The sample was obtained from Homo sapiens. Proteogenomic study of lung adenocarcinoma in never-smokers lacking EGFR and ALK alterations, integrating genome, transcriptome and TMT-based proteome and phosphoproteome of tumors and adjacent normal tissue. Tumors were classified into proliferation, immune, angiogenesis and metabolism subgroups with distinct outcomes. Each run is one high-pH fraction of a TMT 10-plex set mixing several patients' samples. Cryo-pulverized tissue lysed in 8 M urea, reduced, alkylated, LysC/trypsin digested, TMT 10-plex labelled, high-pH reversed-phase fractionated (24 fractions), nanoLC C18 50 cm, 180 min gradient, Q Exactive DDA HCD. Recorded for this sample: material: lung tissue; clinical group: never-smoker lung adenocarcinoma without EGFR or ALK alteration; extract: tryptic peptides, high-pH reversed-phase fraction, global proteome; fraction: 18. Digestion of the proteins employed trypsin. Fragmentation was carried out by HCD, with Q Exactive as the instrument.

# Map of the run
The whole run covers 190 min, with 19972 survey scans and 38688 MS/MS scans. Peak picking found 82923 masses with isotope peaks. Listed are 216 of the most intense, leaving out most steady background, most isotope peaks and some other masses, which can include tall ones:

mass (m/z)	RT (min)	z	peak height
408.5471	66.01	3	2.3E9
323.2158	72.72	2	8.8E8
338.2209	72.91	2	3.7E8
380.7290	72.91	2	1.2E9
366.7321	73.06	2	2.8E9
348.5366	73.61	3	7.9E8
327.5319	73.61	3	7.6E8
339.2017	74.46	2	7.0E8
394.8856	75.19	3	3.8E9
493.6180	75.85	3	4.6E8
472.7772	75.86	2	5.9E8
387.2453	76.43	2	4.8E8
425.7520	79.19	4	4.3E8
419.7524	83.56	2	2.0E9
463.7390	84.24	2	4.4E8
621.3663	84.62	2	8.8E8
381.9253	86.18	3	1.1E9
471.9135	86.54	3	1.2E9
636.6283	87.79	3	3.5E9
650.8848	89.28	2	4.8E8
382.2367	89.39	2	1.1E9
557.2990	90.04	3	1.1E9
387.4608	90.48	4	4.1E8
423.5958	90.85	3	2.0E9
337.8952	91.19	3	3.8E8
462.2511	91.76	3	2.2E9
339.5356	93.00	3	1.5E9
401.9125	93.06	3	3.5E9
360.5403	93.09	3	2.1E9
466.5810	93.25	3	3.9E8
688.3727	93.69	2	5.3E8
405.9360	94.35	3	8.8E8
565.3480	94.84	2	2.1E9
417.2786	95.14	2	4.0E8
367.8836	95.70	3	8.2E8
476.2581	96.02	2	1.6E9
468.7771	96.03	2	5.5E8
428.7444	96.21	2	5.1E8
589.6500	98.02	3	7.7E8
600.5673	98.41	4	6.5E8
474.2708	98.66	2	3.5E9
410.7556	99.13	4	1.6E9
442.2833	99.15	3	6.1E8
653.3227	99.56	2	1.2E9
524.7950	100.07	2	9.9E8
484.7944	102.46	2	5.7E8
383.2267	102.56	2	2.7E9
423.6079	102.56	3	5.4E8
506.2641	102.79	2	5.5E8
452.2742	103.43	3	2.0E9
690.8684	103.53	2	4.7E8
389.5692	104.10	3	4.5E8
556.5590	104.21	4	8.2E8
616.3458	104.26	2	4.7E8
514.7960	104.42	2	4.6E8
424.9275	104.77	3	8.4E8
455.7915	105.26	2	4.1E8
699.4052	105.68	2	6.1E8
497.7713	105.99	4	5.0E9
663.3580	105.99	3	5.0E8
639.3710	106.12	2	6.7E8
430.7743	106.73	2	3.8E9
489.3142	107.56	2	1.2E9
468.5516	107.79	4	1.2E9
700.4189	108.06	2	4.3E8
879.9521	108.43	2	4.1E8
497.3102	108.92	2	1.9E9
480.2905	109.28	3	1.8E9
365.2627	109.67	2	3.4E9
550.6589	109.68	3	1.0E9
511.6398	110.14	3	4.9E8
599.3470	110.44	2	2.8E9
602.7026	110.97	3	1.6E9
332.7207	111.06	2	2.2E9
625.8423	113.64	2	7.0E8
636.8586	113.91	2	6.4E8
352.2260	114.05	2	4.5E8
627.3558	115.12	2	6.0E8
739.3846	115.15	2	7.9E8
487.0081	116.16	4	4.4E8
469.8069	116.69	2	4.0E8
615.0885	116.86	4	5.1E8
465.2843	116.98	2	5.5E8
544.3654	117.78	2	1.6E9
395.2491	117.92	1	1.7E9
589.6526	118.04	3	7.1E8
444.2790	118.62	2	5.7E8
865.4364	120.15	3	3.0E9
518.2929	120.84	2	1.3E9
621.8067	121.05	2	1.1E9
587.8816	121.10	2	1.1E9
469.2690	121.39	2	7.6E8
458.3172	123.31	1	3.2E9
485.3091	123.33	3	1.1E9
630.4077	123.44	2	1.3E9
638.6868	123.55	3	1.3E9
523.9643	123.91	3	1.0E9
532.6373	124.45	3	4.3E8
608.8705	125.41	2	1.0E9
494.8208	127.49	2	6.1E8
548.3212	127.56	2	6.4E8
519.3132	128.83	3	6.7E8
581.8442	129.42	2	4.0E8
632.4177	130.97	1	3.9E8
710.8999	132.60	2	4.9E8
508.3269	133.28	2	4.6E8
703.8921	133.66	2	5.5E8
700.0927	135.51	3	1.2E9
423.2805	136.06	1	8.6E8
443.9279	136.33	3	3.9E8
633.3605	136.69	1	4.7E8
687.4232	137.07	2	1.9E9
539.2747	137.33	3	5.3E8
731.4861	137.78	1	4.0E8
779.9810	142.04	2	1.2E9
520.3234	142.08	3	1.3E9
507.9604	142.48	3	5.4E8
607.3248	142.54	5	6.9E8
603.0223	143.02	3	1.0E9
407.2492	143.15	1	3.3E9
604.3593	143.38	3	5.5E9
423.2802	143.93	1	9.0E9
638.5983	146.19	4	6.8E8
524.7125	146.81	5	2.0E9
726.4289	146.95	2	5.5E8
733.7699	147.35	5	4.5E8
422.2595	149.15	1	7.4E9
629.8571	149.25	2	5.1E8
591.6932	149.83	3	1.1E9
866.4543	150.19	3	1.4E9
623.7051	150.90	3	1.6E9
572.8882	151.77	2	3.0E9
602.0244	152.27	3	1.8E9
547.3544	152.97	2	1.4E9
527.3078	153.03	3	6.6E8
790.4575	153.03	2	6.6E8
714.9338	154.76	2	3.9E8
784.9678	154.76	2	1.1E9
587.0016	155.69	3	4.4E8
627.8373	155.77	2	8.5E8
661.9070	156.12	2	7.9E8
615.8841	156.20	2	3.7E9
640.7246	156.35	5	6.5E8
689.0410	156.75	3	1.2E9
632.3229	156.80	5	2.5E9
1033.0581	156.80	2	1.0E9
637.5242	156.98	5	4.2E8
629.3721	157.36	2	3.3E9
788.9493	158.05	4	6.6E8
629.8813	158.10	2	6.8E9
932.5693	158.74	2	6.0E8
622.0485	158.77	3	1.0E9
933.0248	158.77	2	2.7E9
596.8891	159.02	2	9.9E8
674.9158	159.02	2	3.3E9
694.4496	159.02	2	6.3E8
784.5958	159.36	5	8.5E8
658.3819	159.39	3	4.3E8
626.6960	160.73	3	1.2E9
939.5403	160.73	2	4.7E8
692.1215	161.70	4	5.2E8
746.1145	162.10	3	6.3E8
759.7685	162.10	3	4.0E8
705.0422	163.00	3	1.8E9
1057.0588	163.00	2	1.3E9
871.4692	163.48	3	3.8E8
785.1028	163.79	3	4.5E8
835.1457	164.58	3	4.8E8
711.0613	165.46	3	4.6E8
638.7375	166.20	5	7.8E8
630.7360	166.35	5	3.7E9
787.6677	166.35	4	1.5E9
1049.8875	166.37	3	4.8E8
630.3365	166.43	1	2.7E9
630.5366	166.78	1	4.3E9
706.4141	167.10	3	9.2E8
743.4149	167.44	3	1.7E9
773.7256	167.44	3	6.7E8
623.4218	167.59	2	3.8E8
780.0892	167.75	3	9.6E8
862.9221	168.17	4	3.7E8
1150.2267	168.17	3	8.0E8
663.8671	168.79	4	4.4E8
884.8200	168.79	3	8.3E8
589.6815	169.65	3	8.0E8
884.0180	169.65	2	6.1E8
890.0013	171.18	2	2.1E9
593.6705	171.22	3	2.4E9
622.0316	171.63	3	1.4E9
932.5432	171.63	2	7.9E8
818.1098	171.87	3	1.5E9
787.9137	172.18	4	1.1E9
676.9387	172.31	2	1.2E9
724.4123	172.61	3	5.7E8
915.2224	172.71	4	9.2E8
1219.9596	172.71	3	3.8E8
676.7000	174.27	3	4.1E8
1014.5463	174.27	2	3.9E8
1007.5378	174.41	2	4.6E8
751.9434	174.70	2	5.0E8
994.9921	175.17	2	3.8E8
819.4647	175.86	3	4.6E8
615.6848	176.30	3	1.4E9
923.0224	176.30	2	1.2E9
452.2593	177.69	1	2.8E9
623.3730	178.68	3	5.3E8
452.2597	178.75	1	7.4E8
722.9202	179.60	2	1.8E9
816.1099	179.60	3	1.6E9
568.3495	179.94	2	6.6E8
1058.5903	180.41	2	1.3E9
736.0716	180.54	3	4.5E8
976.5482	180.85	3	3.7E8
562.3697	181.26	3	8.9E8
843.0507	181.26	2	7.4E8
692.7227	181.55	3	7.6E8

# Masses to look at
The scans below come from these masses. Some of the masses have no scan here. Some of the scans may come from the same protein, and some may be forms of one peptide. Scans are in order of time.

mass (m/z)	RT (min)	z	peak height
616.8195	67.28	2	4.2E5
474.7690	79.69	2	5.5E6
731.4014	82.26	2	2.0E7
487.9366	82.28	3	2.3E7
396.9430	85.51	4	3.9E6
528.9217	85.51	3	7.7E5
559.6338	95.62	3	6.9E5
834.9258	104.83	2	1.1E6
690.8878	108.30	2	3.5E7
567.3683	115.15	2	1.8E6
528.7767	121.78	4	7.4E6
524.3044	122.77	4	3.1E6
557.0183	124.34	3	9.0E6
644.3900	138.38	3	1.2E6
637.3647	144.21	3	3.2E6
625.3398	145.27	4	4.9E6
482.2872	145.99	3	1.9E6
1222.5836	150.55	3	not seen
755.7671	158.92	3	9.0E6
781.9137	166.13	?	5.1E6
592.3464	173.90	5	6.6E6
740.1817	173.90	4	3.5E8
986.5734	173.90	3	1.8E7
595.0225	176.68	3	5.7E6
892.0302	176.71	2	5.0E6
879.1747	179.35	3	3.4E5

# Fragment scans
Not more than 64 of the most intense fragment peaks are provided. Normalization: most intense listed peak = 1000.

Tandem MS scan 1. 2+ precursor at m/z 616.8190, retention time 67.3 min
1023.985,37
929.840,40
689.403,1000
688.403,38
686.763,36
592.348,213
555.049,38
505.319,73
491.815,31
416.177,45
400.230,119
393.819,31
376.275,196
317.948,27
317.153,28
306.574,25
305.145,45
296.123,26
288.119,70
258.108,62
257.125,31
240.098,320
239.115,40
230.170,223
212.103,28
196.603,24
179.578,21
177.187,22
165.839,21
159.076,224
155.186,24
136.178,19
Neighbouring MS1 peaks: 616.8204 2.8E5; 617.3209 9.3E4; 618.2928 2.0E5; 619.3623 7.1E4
Peak labels: y1 +K[TMT6plex] at 376.275, y2 +E at 505.319, y3 +S at 592.348, y4 +P at 689.403, b2 +SA at 159.076, b3 +E at 288.119, b4 +Q at 416.177, y5-18^2+ at 400.230, EQ-18 internal at 240.098, QQ internal at 257.125, EQ internal at 258.108, whole tag at 230.170
Best candidate: SAEQQPSEK[TMT6plex]
Match confidence: high
From: Calpastatin (CAST, P20810)

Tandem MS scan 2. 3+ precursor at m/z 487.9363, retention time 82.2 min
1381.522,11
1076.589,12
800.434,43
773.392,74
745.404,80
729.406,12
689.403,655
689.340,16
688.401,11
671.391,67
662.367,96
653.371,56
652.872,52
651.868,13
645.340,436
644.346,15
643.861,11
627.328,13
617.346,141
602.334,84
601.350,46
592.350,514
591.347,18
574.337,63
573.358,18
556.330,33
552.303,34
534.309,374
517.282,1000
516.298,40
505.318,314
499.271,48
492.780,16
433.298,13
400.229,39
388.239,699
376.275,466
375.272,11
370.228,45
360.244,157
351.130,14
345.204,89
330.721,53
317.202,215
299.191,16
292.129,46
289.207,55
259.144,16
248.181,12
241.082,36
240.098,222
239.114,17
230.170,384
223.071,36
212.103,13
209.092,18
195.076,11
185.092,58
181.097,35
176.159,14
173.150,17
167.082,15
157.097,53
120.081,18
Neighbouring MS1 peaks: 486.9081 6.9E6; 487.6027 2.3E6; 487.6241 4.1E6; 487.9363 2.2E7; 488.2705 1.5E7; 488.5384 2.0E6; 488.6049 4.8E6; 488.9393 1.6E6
Compared with scan 1, the neutral mass is about 229.16 Da heavier. The peaks in common include that scan's y1, y2, y3 and y4. Moved by the same mass: scan 1's b2 to 388.239, b3 to 517.282, b4 to 645.340.
Peak labels: y1 +K[TMT6plex] at 376.275, y2 +E at 505.318, y3 +S at 592.350, y4 +P at 689.403, y4^2+ at 345.204, b1 +[TMT6plex]-S at 317.202, b2 +A at 388.239, b3 +E at 517.282, b4 +Q at 645.340, b5 +Q at 773.392, y3-18 at 574.337, y4-18 at 671.391, y5-17 at 800.434, y5-18^2+ at 400.229, b2-18 at 370.228, b3-18 at 499.271, b4-18 at 627.328, a1 at 289.207, a2 at 360.244, a4 at 617.346, a5 at 745.404, PS-28 internal at 157.097, PS-18 internal at 167.082, PS internal at 185.092, whole tag at 230.170
Best candidate: [TMT6plex]-SAEQQPSEK[TMT6plex]
Match confidence: high
From: Calpastatin (CAST, P20810)

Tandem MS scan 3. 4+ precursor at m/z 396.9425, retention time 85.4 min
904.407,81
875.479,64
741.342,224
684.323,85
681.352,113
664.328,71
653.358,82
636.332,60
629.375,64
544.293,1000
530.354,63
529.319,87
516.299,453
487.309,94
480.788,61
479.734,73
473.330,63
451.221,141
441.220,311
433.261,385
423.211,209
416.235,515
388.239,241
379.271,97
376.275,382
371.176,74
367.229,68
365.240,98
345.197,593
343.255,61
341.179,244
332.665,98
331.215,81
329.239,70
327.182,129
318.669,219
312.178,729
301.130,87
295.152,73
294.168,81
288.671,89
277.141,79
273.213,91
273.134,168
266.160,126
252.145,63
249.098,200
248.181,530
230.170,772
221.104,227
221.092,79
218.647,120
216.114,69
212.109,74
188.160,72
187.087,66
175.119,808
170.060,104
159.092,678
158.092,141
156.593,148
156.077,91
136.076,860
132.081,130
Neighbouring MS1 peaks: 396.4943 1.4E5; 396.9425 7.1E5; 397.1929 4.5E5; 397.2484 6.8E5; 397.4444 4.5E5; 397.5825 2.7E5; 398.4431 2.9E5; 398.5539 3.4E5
Peak labels: y1 +R at 175.119, y2 +H at 312.178, y2^2+ at 156.593, y3 +E at 441.220, y5 +GW at 684.323, y6 +G at 741.342, y6^2+ at 371.176, y7 +Y at 904.407, b1 +[TMT6plex]-D at 345.197, b2 +A at 416.235, b3 +Q at 544.293, b4 +H at 681.352, b4^2+ at 341.179, b6^2+ +YG at 451.221, b7^2+ +G at 479.734, y1-17 at 158.092, y2-18 at 294.168, y2-17 at 295.152, y3-18 at 423.211, y3-18^2+ at 212.109, b4-17 at 664.328, b4-17^2+ at 332.665, a2 at 388.239, a3 at 516.299, a4 at 653.358, YG internal at 221.092, HY-28 internal at 273.134, HY internal at 301.130, Y immonium at 136.076, W immonium at 159.092, whole tag at 230.170
Best candidate: [TMT6plex]-DAQHYGGWEHR
Match confidence: high
From: Neutral alpha-glucosidase AB (GANAB, Q14697)

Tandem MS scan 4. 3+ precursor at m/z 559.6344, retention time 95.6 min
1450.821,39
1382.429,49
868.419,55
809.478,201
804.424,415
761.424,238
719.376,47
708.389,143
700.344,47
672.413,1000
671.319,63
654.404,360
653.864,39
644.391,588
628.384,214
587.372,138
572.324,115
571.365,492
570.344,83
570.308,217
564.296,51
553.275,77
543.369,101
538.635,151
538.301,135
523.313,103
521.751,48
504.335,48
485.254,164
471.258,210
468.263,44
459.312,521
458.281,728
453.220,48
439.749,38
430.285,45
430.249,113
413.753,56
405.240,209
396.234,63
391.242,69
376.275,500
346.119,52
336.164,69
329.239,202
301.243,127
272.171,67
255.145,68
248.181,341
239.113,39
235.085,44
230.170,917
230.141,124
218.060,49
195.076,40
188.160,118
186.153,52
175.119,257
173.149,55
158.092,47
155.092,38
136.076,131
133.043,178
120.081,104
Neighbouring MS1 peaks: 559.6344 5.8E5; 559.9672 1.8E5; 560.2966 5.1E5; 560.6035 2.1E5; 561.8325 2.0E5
Peak labels: y1 +K[TMT6plex] at 376.275, y2 +M[Oxidation] at 523.313, y4 +GQ at 708.389, y5 +C[Carbamidomethyl] at 868.419, b1 +[TMT6plex]-V at 329.239, b2 +E at 458.281, b3 +I at 571.365, b4 +T at 672.413, b5 +H at 809.478, b5^2+ at 405.240, b6^2+ +C[Carbamidomethyl] at 485.254, y2-64 at 459.312, y3-64 at 587.372, y4-64 at 644.391, y5-64 at 804.424, b4-18 at 654.404, b5-18^2+ at 396.234, a1 at 301.243, a2 at 430.285, a3 at 543.369, precursor-64^3+ at 538.301, C[Carbamidomethyl]G internal at 218.060, TH internal at 239.113, C[Carbamidomethyl]GQ internal at 346.119, C(cam) immonium at 133.043, whole tag at 230.170, precursor-64^3+ M+1 at 538.635
Best candidate: [TMT6plex]-VEITHC[Carbamidomethyl]GQM[Oxidation]K[TMT6plex]
Match confidence: high
From: Protein argonaute-2 (AGO2, Q9UKV8)

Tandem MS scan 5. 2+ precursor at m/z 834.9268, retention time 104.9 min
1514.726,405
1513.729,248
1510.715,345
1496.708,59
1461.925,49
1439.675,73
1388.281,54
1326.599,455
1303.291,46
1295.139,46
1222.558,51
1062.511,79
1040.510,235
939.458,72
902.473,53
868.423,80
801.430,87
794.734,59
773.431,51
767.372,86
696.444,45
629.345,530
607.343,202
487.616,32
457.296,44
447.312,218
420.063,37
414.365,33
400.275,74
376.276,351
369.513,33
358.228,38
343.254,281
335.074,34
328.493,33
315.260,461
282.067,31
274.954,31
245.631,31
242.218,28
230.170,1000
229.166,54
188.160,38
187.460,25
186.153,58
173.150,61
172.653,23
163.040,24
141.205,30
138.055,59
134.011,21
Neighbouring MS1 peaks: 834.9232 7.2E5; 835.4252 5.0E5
Peak labels: y1 +K[TMT6plex] at 376.276, y2 +A at 447.312, y3 +C[Carbamidomethyl] at 607.343, y4 +C[Carbamidomethyl] at 767.372, y5 +T at 868.423, y6 +A at 939.458, y7 +T at 1040.510, y11 at 1326.599, b1 +[TMT6plex]-I at 343.254, b2 +G at 400.275, b3 +G at 457.296, b5 +GD at 629.345, b7 +TA at 801.430, b8 +T at 902.473, b9 +C[Carbamidomethyl] at 1062.511, a1 at 315.260, a7 at 773.431, whole tag at 230.170
Best candidate: [TMT6plex]-IGGGDTATC[Carbamidomethyl]C[Carbamidomethyl]AK[TMT6plex]
Match confidence: high
From: Phosphoglycerate kinase 1 (PGK1, P00558) (or a close relative)

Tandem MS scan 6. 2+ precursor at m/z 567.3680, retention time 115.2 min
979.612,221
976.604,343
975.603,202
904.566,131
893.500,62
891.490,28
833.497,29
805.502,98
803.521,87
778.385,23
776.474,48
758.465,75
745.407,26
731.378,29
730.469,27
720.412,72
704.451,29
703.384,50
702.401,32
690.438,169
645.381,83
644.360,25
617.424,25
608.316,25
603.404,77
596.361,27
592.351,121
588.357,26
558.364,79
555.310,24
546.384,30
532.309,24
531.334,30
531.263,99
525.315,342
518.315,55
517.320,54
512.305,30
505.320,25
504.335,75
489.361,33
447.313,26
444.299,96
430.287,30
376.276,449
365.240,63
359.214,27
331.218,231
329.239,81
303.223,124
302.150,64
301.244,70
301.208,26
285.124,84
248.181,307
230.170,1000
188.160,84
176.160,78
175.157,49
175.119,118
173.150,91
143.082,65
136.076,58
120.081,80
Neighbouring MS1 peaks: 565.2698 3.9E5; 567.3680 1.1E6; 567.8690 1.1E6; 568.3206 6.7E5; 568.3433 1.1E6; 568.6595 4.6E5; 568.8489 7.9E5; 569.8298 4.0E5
Peak labels: y1 +K[TMT6plex] at 376.276, y2 +I at 489.361, y3 +G at 546.384, y4 +G at 603.404, y5 +S at 690.438, y6 +L at 803.521, b1 +[TMT6plex]-T at 331.218, b2 +L at 444.299, b3 +S at 531.334, b4 +G at 588.357, b5 +G at 645.381, b6 +I at 758.465, a1 at 303.223, a6 at 730.469, precursor-18^2+ at 558.364, whole tag at 230.170
Best candidate: [TMT6plex]-TLSGGIK[TMT6plex]
Match confidence: high
From: Guanylate-binding protein 3 (GBP3, Q9H0R5)

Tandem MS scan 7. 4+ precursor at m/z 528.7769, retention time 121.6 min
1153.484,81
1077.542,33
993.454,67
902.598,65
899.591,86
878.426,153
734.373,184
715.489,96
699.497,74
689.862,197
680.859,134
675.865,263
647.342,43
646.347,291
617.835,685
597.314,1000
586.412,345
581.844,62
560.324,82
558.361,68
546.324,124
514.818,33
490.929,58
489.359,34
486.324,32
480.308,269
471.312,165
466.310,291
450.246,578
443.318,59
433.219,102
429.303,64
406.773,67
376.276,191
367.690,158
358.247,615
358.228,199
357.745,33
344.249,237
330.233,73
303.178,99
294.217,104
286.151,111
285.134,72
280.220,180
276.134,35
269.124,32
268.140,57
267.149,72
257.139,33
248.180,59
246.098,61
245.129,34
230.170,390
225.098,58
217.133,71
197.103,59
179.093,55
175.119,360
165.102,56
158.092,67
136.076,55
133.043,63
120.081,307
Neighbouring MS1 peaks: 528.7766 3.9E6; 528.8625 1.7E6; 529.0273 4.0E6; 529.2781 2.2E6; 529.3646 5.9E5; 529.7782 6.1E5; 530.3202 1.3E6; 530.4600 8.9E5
Peak labels: y1 +R at 175.119, y2 +Q at 303.178, y3 +F at 450.246, y4 +F at 597.314, y5 +H at 734.373, y5^2+ at 367.690, y7 +GS at 878.426, y8 +D at 993.454, y9 +C[Carbamidomethyl] at 1153.484, b1^2+ +[TMT6plex]-K[TMT6plex] at 294.217, b2 +Q at 715.489, b2^2+ at 358.247, b3^2+ +P at 406.773, b4^2+ +F at 480.308, b5^2+ +C[Carbamidomethyl] at 560.324, b6^2+ +D at 617.835, b7^2+ +G at 646.347, b8^2+ +S at 689.862, y1-17 at 158.092, y2-17 at 286.151, y3-17 at 433.219, b8-18^2+ at 680.859, SH-28 internal at 197.103, PF-28 internal at 217.133, SH internal at 225.098, PF internal at 245.129, HF-28 internal at 257.139, FQ internal at 276.134, HF internal at 285.134, F immonium at 120.081, C(cam) immonium at 133.043, whole tag at 230.170
Best candidate: [TMT6plex]-K[TMT6plex]QPFC[Carbamidomethyl]DGSHFFQR
Match confidence: high
From: CDGSH iron-sulfur domain-containing protein 3, mitochondrial (CISD3, P0C7P0)

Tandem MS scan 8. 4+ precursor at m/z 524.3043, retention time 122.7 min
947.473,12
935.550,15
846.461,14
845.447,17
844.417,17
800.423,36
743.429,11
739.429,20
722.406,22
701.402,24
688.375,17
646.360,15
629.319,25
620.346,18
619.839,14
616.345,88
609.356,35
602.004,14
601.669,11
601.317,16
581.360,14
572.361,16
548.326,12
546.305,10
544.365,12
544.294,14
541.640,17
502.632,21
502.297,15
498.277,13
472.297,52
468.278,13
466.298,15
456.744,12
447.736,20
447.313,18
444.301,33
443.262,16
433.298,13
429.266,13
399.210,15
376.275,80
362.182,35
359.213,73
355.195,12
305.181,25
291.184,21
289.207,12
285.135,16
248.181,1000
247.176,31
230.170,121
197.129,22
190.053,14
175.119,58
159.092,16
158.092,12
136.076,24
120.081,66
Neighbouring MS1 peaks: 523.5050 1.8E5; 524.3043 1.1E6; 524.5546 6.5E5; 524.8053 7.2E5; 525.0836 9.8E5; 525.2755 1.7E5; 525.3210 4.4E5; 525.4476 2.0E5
Peak labels: -
Best candidate: no confident match

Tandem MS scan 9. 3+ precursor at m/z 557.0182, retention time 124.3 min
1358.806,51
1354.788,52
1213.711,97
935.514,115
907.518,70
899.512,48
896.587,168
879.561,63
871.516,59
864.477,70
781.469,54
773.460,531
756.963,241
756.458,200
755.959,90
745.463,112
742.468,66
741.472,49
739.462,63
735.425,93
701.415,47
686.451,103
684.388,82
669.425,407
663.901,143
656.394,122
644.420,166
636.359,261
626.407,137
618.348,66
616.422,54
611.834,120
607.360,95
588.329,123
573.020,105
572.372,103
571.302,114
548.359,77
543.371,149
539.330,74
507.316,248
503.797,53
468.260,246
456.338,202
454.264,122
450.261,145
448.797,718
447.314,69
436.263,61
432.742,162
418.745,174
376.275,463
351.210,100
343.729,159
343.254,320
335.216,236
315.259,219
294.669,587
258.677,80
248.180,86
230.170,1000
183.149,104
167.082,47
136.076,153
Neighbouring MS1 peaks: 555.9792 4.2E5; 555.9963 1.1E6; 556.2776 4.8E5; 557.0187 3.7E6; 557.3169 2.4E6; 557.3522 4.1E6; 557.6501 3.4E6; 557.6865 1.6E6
Peak labels: y1 +K[TMT6plex] at 376.275, y4 +PGR at 686.451, y4^2+ at 343.729, y6 +PL at 896.587, y6^2+ at 448.797, y9 +STE at 1213.711, y9^2+ at 607.360, y10^2+ +I at 663.901, b1 +[TMT6plex]-I at 343.254, b2 +I at 456.338, b3 +S at 543.371, b4 +T at 644.420, b5 +E at 773.460, y3-17 at 572.372, y4-17 at 669.425, y4-17^2+ at 335.216, y6-17 at 879.561, b4-18 at 626.407, a1 at 315.259, a4 at 616.422, a5 at 745.463, whole tag at 230.170
Best candidate: [TMT6plex]-IISTEPLPGRK[TMT6plex]
Match confidence: high
From: La-related protein 7 (LARP7, Q4G0J3)
Probably mixed in: [TMT6plex]-RSDLYAVEMK[TMT6plex]/3 at m/z 557.32, with y2 at 507.316, b3 at 588.329, y3 at 636.359, b4 at 701.415, y4 at 735.425, b5 at 864.477, b6 at 935.514

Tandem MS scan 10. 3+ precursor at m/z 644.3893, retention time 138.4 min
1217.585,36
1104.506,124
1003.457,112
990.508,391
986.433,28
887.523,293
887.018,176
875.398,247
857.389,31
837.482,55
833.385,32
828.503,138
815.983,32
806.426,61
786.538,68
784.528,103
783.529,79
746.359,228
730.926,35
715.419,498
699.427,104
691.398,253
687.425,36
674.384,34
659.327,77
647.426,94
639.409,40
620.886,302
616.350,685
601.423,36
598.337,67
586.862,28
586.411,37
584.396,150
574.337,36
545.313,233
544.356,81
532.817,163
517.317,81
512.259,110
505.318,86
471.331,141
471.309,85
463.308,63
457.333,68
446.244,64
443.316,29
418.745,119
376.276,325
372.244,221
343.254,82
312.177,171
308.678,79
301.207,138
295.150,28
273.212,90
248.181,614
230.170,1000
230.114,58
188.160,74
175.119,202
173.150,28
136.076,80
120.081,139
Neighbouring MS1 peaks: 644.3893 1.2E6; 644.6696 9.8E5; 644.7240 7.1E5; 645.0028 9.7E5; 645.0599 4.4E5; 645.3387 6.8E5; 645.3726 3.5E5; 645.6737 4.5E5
Peak labels: y1 +K[TMT6plex] at 376.276, y2 +E at 505.318, y3 +W at 691.398, y4 +D at 806.426, y6 +PS at 990.508, y7^2+ +K[TMT6plex] at 674.384, y8^2+ +L at 730.926, y10^2+ +AV at 815.983, b1 +[TMT6plex]-A at 301.207, b2 +A at 372.244, b3 +V at 471.309, b4 +L at 584.396, b5^2+ +K[TMT6plex] at 471.331, b8^2+ +PSD at 620.886, a1 at 273.212, a3 at 443.316, whole tag at 230.170
Best candidate: [TMT6plex]-AAVLK[TMT6plex]PSDWEK[TMT6plex]
Match confidence: high
From: 5'-3' exoribonuclease 2 (XRN2, Q9H0D6)

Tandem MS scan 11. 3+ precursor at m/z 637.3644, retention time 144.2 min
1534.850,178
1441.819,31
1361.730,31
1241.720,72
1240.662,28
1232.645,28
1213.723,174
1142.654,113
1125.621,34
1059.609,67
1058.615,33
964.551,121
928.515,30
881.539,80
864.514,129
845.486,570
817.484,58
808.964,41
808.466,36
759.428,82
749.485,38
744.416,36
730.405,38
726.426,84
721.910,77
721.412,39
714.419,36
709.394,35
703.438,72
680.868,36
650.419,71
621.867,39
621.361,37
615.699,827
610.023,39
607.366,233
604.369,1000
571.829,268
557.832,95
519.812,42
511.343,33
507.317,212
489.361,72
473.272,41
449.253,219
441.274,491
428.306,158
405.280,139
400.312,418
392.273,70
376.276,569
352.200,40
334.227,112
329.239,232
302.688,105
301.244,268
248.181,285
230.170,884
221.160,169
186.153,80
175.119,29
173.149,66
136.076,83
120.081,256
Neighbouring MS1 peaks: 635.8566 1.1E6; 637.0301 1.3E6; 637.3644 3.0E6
Peak labels: y1 +K[TMT6plex] at 376.276, y2 +M at 507.317, y3 +P at 604.369, y3^2+ at 302.688, y4 +V at 703.438, y5 +N at 817.484, y6 +F at 964.551, b1 +[TMT6plex]-V at 329.239, b2 +V at 428.306, b6^2+ at 473.272, b3-64 at 511.343, b4-17 at 714.419, b6-64 at 881.539, b6-17 at 928.515, b8-64 at 1142.654, b9-64 at 1241.720, a1 at 301.244, a2 at 400.312, precursor-64^3+ at 615.699, F immonium at 120.081, whole tag at 230.170
Best candidate: [TMT6plex]-VVM[Oxidation]RVDFNVPMK[TMT6plex] as its M+1 isotope
Match confidence: high
From: Phosphoglycerate kinase 1 (PGK1, P00558)

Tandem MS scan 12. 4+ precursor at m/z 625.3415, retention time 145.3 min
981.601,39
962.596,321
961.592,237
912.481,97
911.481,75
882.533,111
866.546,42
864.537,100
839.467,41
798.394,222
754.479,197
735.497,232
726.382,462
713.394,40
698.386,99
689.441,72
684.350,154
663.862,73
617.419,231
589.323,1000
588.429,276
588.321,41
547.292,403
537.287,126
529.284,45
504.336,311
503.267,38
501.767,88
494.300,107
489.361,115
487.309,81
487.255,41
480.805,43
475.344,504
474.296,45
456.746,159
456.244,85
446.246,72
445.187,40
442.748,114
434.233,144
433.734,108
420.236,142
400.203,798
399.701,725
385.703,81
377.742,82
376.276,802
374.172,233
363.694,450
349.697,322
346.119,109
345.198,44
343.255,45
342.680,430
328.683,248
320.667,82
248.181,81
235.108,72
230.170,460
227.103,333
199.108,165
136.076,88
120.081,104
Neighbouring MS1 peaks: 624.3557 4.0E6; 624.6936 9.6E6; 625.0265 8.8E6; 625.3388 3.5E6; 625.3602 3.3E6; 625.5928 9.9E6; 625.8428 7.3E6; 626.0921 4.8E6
Peak labels: y1 +K[TMT6plex] at 376.276, y2 +Q at 504.336, y3 +L at 617.419, y4 +H at 754.479, y4^2+ at 377.742, y5 +Q at 882.533, y6 +V at 981.601, y9^2+ +C[Carbamidomethyl]GQ at 663.862, y10^2+ +V at 713.394, b1 +[TMT6plex]-L at 343.255, b2 +M at 474.296, b3 +D at 589.323, b4 +H at 726.382, b4^2+ at 363.694, b5 +I at 839.467, b5^2+ at 420.236, b6^2+ +Y at 501.767, b7^2+ +A at 537.287, y2-17 at 487.309, a4 at 698.386, C[Carbamidomethyl]GQ internal at 346.119, VC[Carbamidomethyl]GQ internal at 445.187, Y immonium at 136.076, whole tag at 230.170
Best candidate: [TMT6plex]-LMDHIYAVC[Carbamidomethyl]GQVQHLQK[TMT6plex]
Match confidence: high
From: Conserved oligomeric Golgi complex subunit 5 (COG5, Q9UP83)
Probably mixed in: [TMT6plex]-DTTHNLPEFIVK[TMT6plex]/3 at m/z 624.69, with b2 at 446.246, y2 at 475.344, b3 at 547.292, y3 at 588.429, b4 at 684.350, y4 at 735.497, b5 at 798.394, y5 at 864.537, b6 at 911.481, y6 at 961.592

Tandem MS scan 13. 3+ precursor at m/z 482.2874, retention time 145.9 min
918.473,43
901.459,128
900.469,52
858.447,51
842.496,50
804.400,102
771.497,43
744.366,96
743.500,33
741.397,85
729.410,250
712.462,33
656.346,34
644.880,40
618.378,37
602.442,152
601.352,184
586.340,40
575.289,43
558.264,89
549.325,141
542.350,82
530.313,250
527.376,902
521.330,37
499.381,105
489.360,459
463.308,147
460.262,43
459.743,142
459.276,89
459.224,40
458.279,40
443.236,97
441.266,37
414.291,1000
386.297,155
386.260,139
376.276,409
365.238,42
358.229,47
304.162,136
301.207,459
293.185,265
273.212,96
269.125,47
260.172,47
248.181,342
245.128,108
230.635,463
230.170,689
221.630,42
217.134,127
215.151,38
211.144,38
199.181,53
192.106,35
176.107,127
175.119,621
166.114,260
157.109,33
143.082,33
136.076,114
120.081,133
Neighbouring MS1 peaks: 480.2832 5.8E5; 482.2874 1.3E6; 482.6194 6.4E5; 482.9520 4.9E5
Peak labels: y1 +R at 175.119, y2^2+ +R at 166.114, y3 +E at 460.262, y3^2+ at 230.635, y4 +D at 575.289, y7 +PFV at 918.473, y7^2+ at 459.743, b1 +[TMT6plex]-A at 301.207, b2 +L at 414.291, b3 +L at 527.376, b5 +PF at 771.497, y1-18 at 157.109, y3-17 at 443.236, y3-18^2+ at 221.630, y4-17 at 558.264, y5-18 at 656.346, y6-17 at 804.400, y7-18 at 900.469, y7-17 at 901.459, a1 at 273.212, a2 at 386.297, a3 at 499.381, a5 at 743.500, LP internal at 211.144, PF-28 internal at 217.134, PF internal at 245.128, PFVD internal at 459.224, PFVDER internal at 744.366, F immonium at 120.081, whole tag at 230.170
Best candidate: [TMT6plex]-ALLPFVDERR
Match confidence: high
From: 5'-3' exoribonuclease 2 (XRN2, Q9H0D6)

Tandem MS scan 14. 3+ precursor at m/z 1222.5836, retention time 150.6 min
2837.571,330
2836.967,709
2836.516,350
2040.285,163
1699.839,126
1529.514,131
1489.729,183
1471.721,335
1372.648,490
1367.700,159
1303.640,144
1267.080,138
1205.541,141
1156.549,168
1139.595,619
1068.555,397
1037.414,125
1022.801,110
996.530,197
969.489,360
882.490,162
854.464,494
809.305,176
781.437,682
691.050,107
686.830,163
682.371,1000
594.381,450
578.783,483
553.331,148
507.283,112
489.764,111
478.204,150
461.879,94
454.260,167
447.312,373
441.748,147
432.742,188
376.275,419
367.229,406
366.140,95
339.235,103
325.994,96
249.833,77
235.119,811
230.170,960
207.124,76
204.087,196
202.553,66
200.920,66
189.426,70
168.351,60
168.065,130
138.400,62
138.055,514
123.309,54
Peak labels: y1 +K[TMT6plex] at 376.275, y2 +A at 447.312, y3 +F at 594.381, y5 +ME at 854.464, y6 +D at 969.489, y7 +V at 1068.555, y8 +A at 1139.595, y10 +EV at 1367.700, b1 +[TMT6plex]-H at 367.229, b2 +S at 454.260, b3 +V at 553.331, b4 +E at 682.371, b5 +V at 781.437, b6 +T at 882.490, b6^2+ at 441.748, b7 +N at 996.530, b8^2+ +C[Carbamidomethyl] at 578.783, b9 +F at 1303.640, b11 +SV at 1489.729, b6-18^2+ at 432.742, b7-18^2+ at 489.764, b10-18 at 1372.648, b10-18^2+ at 686.830, b11-18 at 1471.721, a1 at 339.235, PH-28 internal at 207.124, PH internal at 235.119, PHNE internal at 478.204, whole tag at 230.170
Best candidate: [TMT6plex]-HSVEVTNC[Carbamidomethyl]FSVPHNESEDEVAVDMEFAK[TMT6plex] as its M+1 isotope
Match confidence: fairly high
From: Eukaryotic translation initiation factor 3 subunit F (EIF3F, O00303)

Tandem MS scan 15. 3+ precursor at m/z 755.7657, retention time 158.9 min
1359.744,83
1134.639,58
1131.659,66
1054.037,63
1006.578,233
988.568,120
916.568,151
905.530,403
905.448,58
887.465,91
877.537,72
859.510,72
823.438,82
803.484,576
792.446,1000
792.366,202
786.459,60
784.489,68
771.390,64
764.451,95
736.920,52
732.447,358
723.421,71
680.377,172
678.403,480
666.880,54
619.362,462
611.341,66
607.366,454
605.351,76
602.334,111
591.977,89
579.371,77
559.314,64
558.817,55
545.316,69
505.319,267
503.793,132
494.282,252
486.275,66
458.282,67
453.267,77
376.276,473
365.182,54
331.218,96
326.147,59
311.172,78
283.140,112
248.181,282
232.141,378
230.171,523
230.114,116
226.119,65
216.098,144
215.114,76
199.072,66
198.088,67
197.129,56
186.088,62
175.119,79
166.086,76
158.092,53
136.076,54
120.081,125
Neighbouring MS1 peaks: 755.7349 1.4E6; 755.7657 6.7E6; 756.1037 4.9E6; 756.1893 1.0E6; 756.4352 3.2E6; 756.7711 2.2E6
Peak labels: y1 +K[TMT6plex] at 376.276, y2 +E at 505.319, y3 +N at 619.362, y4 +L at 732.447, y5 +A at 803.484, y6 +I at 916.568, y8 +SQ at 1131.659, b1 +[TMT6plex]-T at 331.218, b2 +Y at 494.282, b3 +L at 607.366, b4 +A at 678.403, b5 +N at 792.446, b6 +L at 905.530, b7 +T at 1006.578, b8 +Q at 1134.639, y3-17 at 602.334, y5-17 at 786.459, b7-18 at 988.568, a3 at 579.371, a5 at 764.451, a6 at 877.537, AN-28 internal at 158.092, AN internal at 186.088, QS-18 internal at 198.088, QS internal at 216.098, TQ internal at 230.114, Y immonium at 136.076, whole tag at 230.171
Best candidate: [TMT6plex]-TYLANLTQSQIALNEK[TMT6plex]
Match confidence: high
From: Eukaryotic translation initiation factor 3 subunit F (EIF3F, O00303)

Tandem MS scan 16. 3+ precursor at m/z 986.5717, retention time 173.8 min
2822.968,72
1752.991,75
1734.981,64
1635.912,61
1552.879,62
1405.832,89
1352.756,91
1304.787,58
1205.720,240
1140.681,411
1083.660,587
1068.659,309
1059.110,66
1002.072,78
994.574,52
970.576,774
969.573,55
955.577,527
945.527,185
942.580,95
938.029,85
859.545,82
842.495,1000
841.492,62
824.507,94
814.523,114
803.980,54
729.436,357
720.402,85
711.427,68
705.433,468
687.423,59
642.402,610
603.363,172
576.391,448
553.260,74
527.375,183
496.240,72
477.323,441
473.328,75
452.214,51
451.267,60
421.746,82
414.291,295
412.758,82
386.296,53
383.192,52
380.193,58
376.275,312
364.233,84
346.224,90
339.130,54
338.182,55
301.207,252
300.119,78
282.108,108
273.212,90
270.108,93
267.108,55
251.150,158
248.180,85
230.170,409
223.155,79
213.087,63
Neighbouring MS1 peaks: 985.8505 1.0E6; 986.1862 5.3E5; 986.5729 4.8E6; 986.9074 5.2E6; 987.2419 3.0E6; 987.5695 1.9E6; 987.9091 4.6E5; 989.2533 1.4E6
Peak labels: y1 +K[TMT6plex] at 376.275, y2 +T at 477.323, y3 +V at 576.391, y4 +E at 705.433, y5 +H at 842.495, y5^2+ at 421.746, y6 +I at 955.577, y7 +L at 1068.659, y8 +H at 1205.720, y8^2+ at 603.363, y9 +V at 1304.787, y10 +T at 1405.832, y15^2+ at 938.029, y16^2+ +L at 994.574, b1 +[TMT6plex]-A at 301.207, b2 +L at 414.291, b3 +L at 527.375, b4 +D at 642.402, b5 +S at 729.436, b7 +LQ at 970.576, b8 +L at 1083.660, b9 +G at 1140.681, b11 +PD at 1352.756, b13 +SL at 1552.879, b15 +TV at 1752.991, b16^2+ +H at 945.527, b17^2+ +L at 1002.072, y4-18 at 687.423, b5-18 at 711.427, b6-18 at 824.507, b14-18 at 1635.912, b15-18 at 1734.981, a1 at 273.212, a2 at 386.296, a7 at 942.580, PD internal at 213.087, HL-28 internal at 223.155, HL internal at 251.150, HE internal at 267.108, GPD internal at 270.108, PDS-18 internal at 282.108, PDS internal at 300.119, TVH internal at 338.182, HLI internal at 364.233, IHE internal at 380.193, LGPD internal at 383.192, LTVH internal at 451.267, whole tag at 230.170
Best candidate: [TMT6plex]-ALLDSLQLGPDSLTVHLIHEVTK[TMT6plex]
Match confidence: high
From: Neutral alpha-glucosidase AB (GANAB, Q14697)

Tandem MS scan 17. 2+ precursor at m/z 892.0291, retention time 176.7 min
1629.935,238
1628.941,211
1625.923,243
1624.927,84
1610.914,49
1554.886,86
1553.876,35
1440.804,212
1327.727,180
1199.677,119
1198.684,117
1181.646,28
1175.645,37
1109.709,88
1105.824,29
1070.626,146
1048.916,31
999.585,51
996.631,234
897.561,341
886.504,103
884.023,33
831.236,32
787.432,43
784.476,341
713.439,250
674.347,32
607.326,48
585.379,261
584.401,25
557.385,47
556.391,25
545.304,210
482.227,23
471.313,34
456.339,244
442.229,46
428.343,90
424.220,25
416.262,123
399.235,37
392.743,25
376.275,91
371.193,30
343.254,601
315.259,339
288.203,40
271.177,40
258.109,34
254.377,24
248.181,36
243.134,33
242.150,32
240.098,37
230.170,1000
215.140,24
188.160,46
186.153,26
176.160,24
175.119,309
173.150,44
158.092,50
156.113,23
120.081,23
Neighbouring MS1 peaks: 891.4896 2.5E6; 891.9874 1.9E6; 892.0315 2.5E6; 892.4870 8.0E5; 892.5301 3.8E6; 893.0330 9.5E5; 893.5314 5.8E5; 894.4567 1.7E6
Peak labels: y1 +R at 175.119, y2 +L at 288.203, y3 +Q at 416.262, y4 +E at 545.304, y5 +E at 674.347, y6 +I at 787.432, y7 +V at 886.504, y8 +L at 999.585, y9 +A at 1070.626, y10 +Q at 1198.684, y11 +E at 1327.727, y12 +L at 1440.804, b1 +[TMT6plex]-L at 343.254, b2 +L at 456.339, b3 +E at 585.379, b4 +Q at 713.439, b5 +A at 784.476, b6 +L at 897.561, b7 +V at 996.631, b8 +I at 1109.709, y1-17 at 158.092, y2-17 at 271.177, y3-17 at 399.235, y10-17 at 1181.646, a1 at 315.259, a2 at 428.343, a3 at 557.385, LE-28 internal at 215.140, EQ-18 internal at 240.098, QL internal at 242.150, LE internal at 243.134, EQ internal at 258.109, LEQ internal at 371.193, LEQA internal at 442.229, whole tag at 230.170
Best candidate: [TMT6plex]-LLEQALVIEEQLR
Match confidence: high
From: Chromodomain-helicase-DNA-binding protein 4 (CHD4, Q14839) (or a close relative)

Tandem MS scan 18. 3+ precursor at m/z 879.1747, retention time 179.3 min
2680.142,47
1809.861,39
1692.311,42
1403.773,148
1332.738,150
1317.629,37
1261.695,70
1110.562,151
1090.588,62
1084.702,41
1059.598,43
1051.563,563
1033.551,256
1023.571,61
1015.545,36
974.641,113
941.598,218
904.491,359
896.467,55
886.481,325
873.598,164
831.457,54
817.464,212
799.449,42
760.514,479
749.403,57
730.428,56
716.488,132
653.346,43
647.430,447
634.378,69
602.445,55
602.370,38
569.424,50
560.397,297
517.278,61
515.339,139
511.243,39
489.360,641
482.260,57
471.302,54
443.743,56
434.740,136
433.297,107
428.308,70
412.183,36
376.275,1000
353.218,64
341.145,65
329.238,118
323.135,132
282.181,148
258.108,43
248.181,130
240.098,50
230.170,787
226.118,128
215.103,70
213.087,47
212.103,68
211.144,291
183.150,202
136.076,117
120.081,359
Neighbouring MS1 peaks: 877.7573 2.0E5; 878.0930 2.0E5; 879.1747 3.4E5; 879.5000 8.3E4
Peak labels: y1 +K[TMT6plex] at 376.275, y2 +L at 489.360, y3 +A at 560.397, y4 +S at 647.430, y5 +I at 760.514, y6 +I at 873.598, y7 +T at 974.641, b1 +[TMT6plex]-V at 329.238, b2 +V at 428.308, b3 +S at 515.339, b4 +S at 602.370, b5 +Q at 730.428, b6 +S at 817.464, b7 +S at 904.491, b8 +F at 1051.563, b10 +PL at 1261.695, b11 +A at 1332.738, b12 +A at 1403.773, y8-18 at 1084.702, b6-18 at 799.449, b7-18 at 886.481, b8-18 at 1033.551, a8 at 1023.571, PL-28 internal at 183.150, PL internal at 211.144, EQ-18 internal at 240.098, EQ internal at 258.108, PLA internal at 282.181, PLAA internal at 353.218, PLAAE internal at 482.260, F immonium at 120.081, whole tag at 230.170
Best candidate: [TMT6plex]-VVSSQSSFPLAAEQTIISALK[TMT6plex] as its M+1 isotope
Match confidence: high
From: Conserved oligomeric Golgi complex subunit 5 (COG5, Q9UP83)

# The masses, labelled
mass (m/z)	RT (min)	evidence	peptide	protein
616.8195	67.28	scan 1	SAEQQPSEK[TMT6plex]	CAST
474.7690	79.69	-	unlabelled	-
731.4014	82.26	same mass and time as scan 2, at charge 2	[TMT6plex]-SAEQQPSEK[TMT6plex]	CAST
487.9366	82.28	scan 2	[TMT6plex]-SAEQQPSEK[TMT6plex]	CAST
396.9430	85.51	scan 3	[TMT6plex]-DAQHYGGWEHR	GANAB
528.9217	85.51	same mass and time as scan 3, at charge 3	[TMT6plex]-DAQHYGGWEHR	GANAB
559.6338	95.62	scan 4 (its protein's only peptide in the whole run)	[TMT6plex]-VEITHC[Carbamidomethyl]GQM[Oxidation]K[TMT6plex]	AGO2 (rests on one peptide)
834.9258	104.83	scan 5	[TMT6plex]-IGGGDTATC[Carbamidomethyl]C[Carbamidomethyl]AK[TMT6plex]	PGK1 (or a close relative)
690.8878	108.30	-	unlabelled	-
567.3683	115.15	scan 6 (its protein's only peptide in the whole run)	[TMT6plex]-TLSGGIK[TMT6plex]	GBP3 (rests on one peptide)
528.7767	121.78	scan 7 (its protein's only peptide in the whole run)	[TMT6plex]-K[TMT6plex]QPFC[Carbamidomethyl]DGSHFFQR	CISD3 (rests on one peptide)
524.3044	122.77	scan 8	unlabelled	-
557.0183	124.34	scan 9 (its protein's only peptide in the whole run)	[TMT6plex]-IISTEPLPGRK[TMT6plex]	LARP7 (rests on one peptide)
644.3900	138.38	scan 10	[TMT6plex]-AAVLK[TMT6plex]PSDWEK[TMT6plex]	XRN2
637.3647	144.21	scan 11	[TMT6plex]-VVM[Oxidation]RVDFNVPMK[TMT6plex] as its M+1 isotope	PGK1
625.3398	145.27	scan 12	[TMT6plex]-LMDHIYAVC[Carbamidomethyl]GQVQHLQK[TMT6plex]	COG5
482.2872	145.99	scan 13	[TMT6plex]-ALLPFVDERR	XRN2
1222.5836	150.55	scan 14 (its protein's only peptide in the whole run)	[TMT6plex]-HSVEVTNC[Carbamidomethyl]FSVPHNESEDEVAVDMEFAK[TMT6plex] as its M+1 isotope	EIF3F (rests on one peptide)
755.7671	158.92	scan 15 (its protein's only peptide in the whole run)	[TMT6plex]-TYLANLTQSQIALNEK[TMT6plex]	EIF3F (rests on one peptide)
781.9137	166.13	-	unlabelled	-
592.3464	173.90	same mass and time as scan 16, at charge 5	[TMT6plex]-ALLDSLQLGPDSLTVHLIHEVTK[TMT6plex]	GANAB
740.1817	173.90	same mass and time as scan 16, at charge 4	[TMT6plex]-ALLDSLQLGPDSLTVHLIHEVTK[TMT6plex]	GANAB
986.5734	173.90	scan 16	[TMT6plex]-ALLDSLQLGPDSLTVHLIHEVTK[TMT6plex]	GANAB
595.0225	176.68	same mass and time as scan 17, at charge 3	[TMT6plex]-LLEQALVIEEQLR	CHD4 (or a close relative)
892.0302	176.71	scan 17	[TMT6plex]-LLEQALVIEEQLR	CHD4 (or a close relative)
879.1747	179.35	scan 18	[TMT6plex]-VVSSQSSFPLAAEQTIISALK[TMT6plex] as its M+1 isotope	COG5

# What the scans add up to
- Scans 3 and 16: 2 peptides of Neutral alpha-glucosidase AB (GANAB, Q14697). These scans cover residues 62-84 and 559-569 of its 944 residues.
- Scans 5 and 11: 2 peptides of Phosphoglycerate kinase 1 (PGK1, P00558). These scans cover residues 19-30 and 371-382 of its 417 residues. 1 of the peptides could also come from a close relative.
- Scans 10 and 13: 2 peptides of 5'-3' exoribonuclease 2 (XRN2, Q9H0D6). These scans cover residues 648-657 and 778-788 of its 950 residues.
- Scans 12 and 18: 2 peptides of Conserved oligomeric Golgi complex subunit 5 (COG5, Q9UP83). These scans cover residues 337-353 and 594-614 of its 860 residues.
- Scans 14 and 15: 2 peptides of Eukaryotic translation initiation factor 3 subunit F (EIF3F, O00303). These scans cover residues 127-154 and 338-353 of its 357 residues.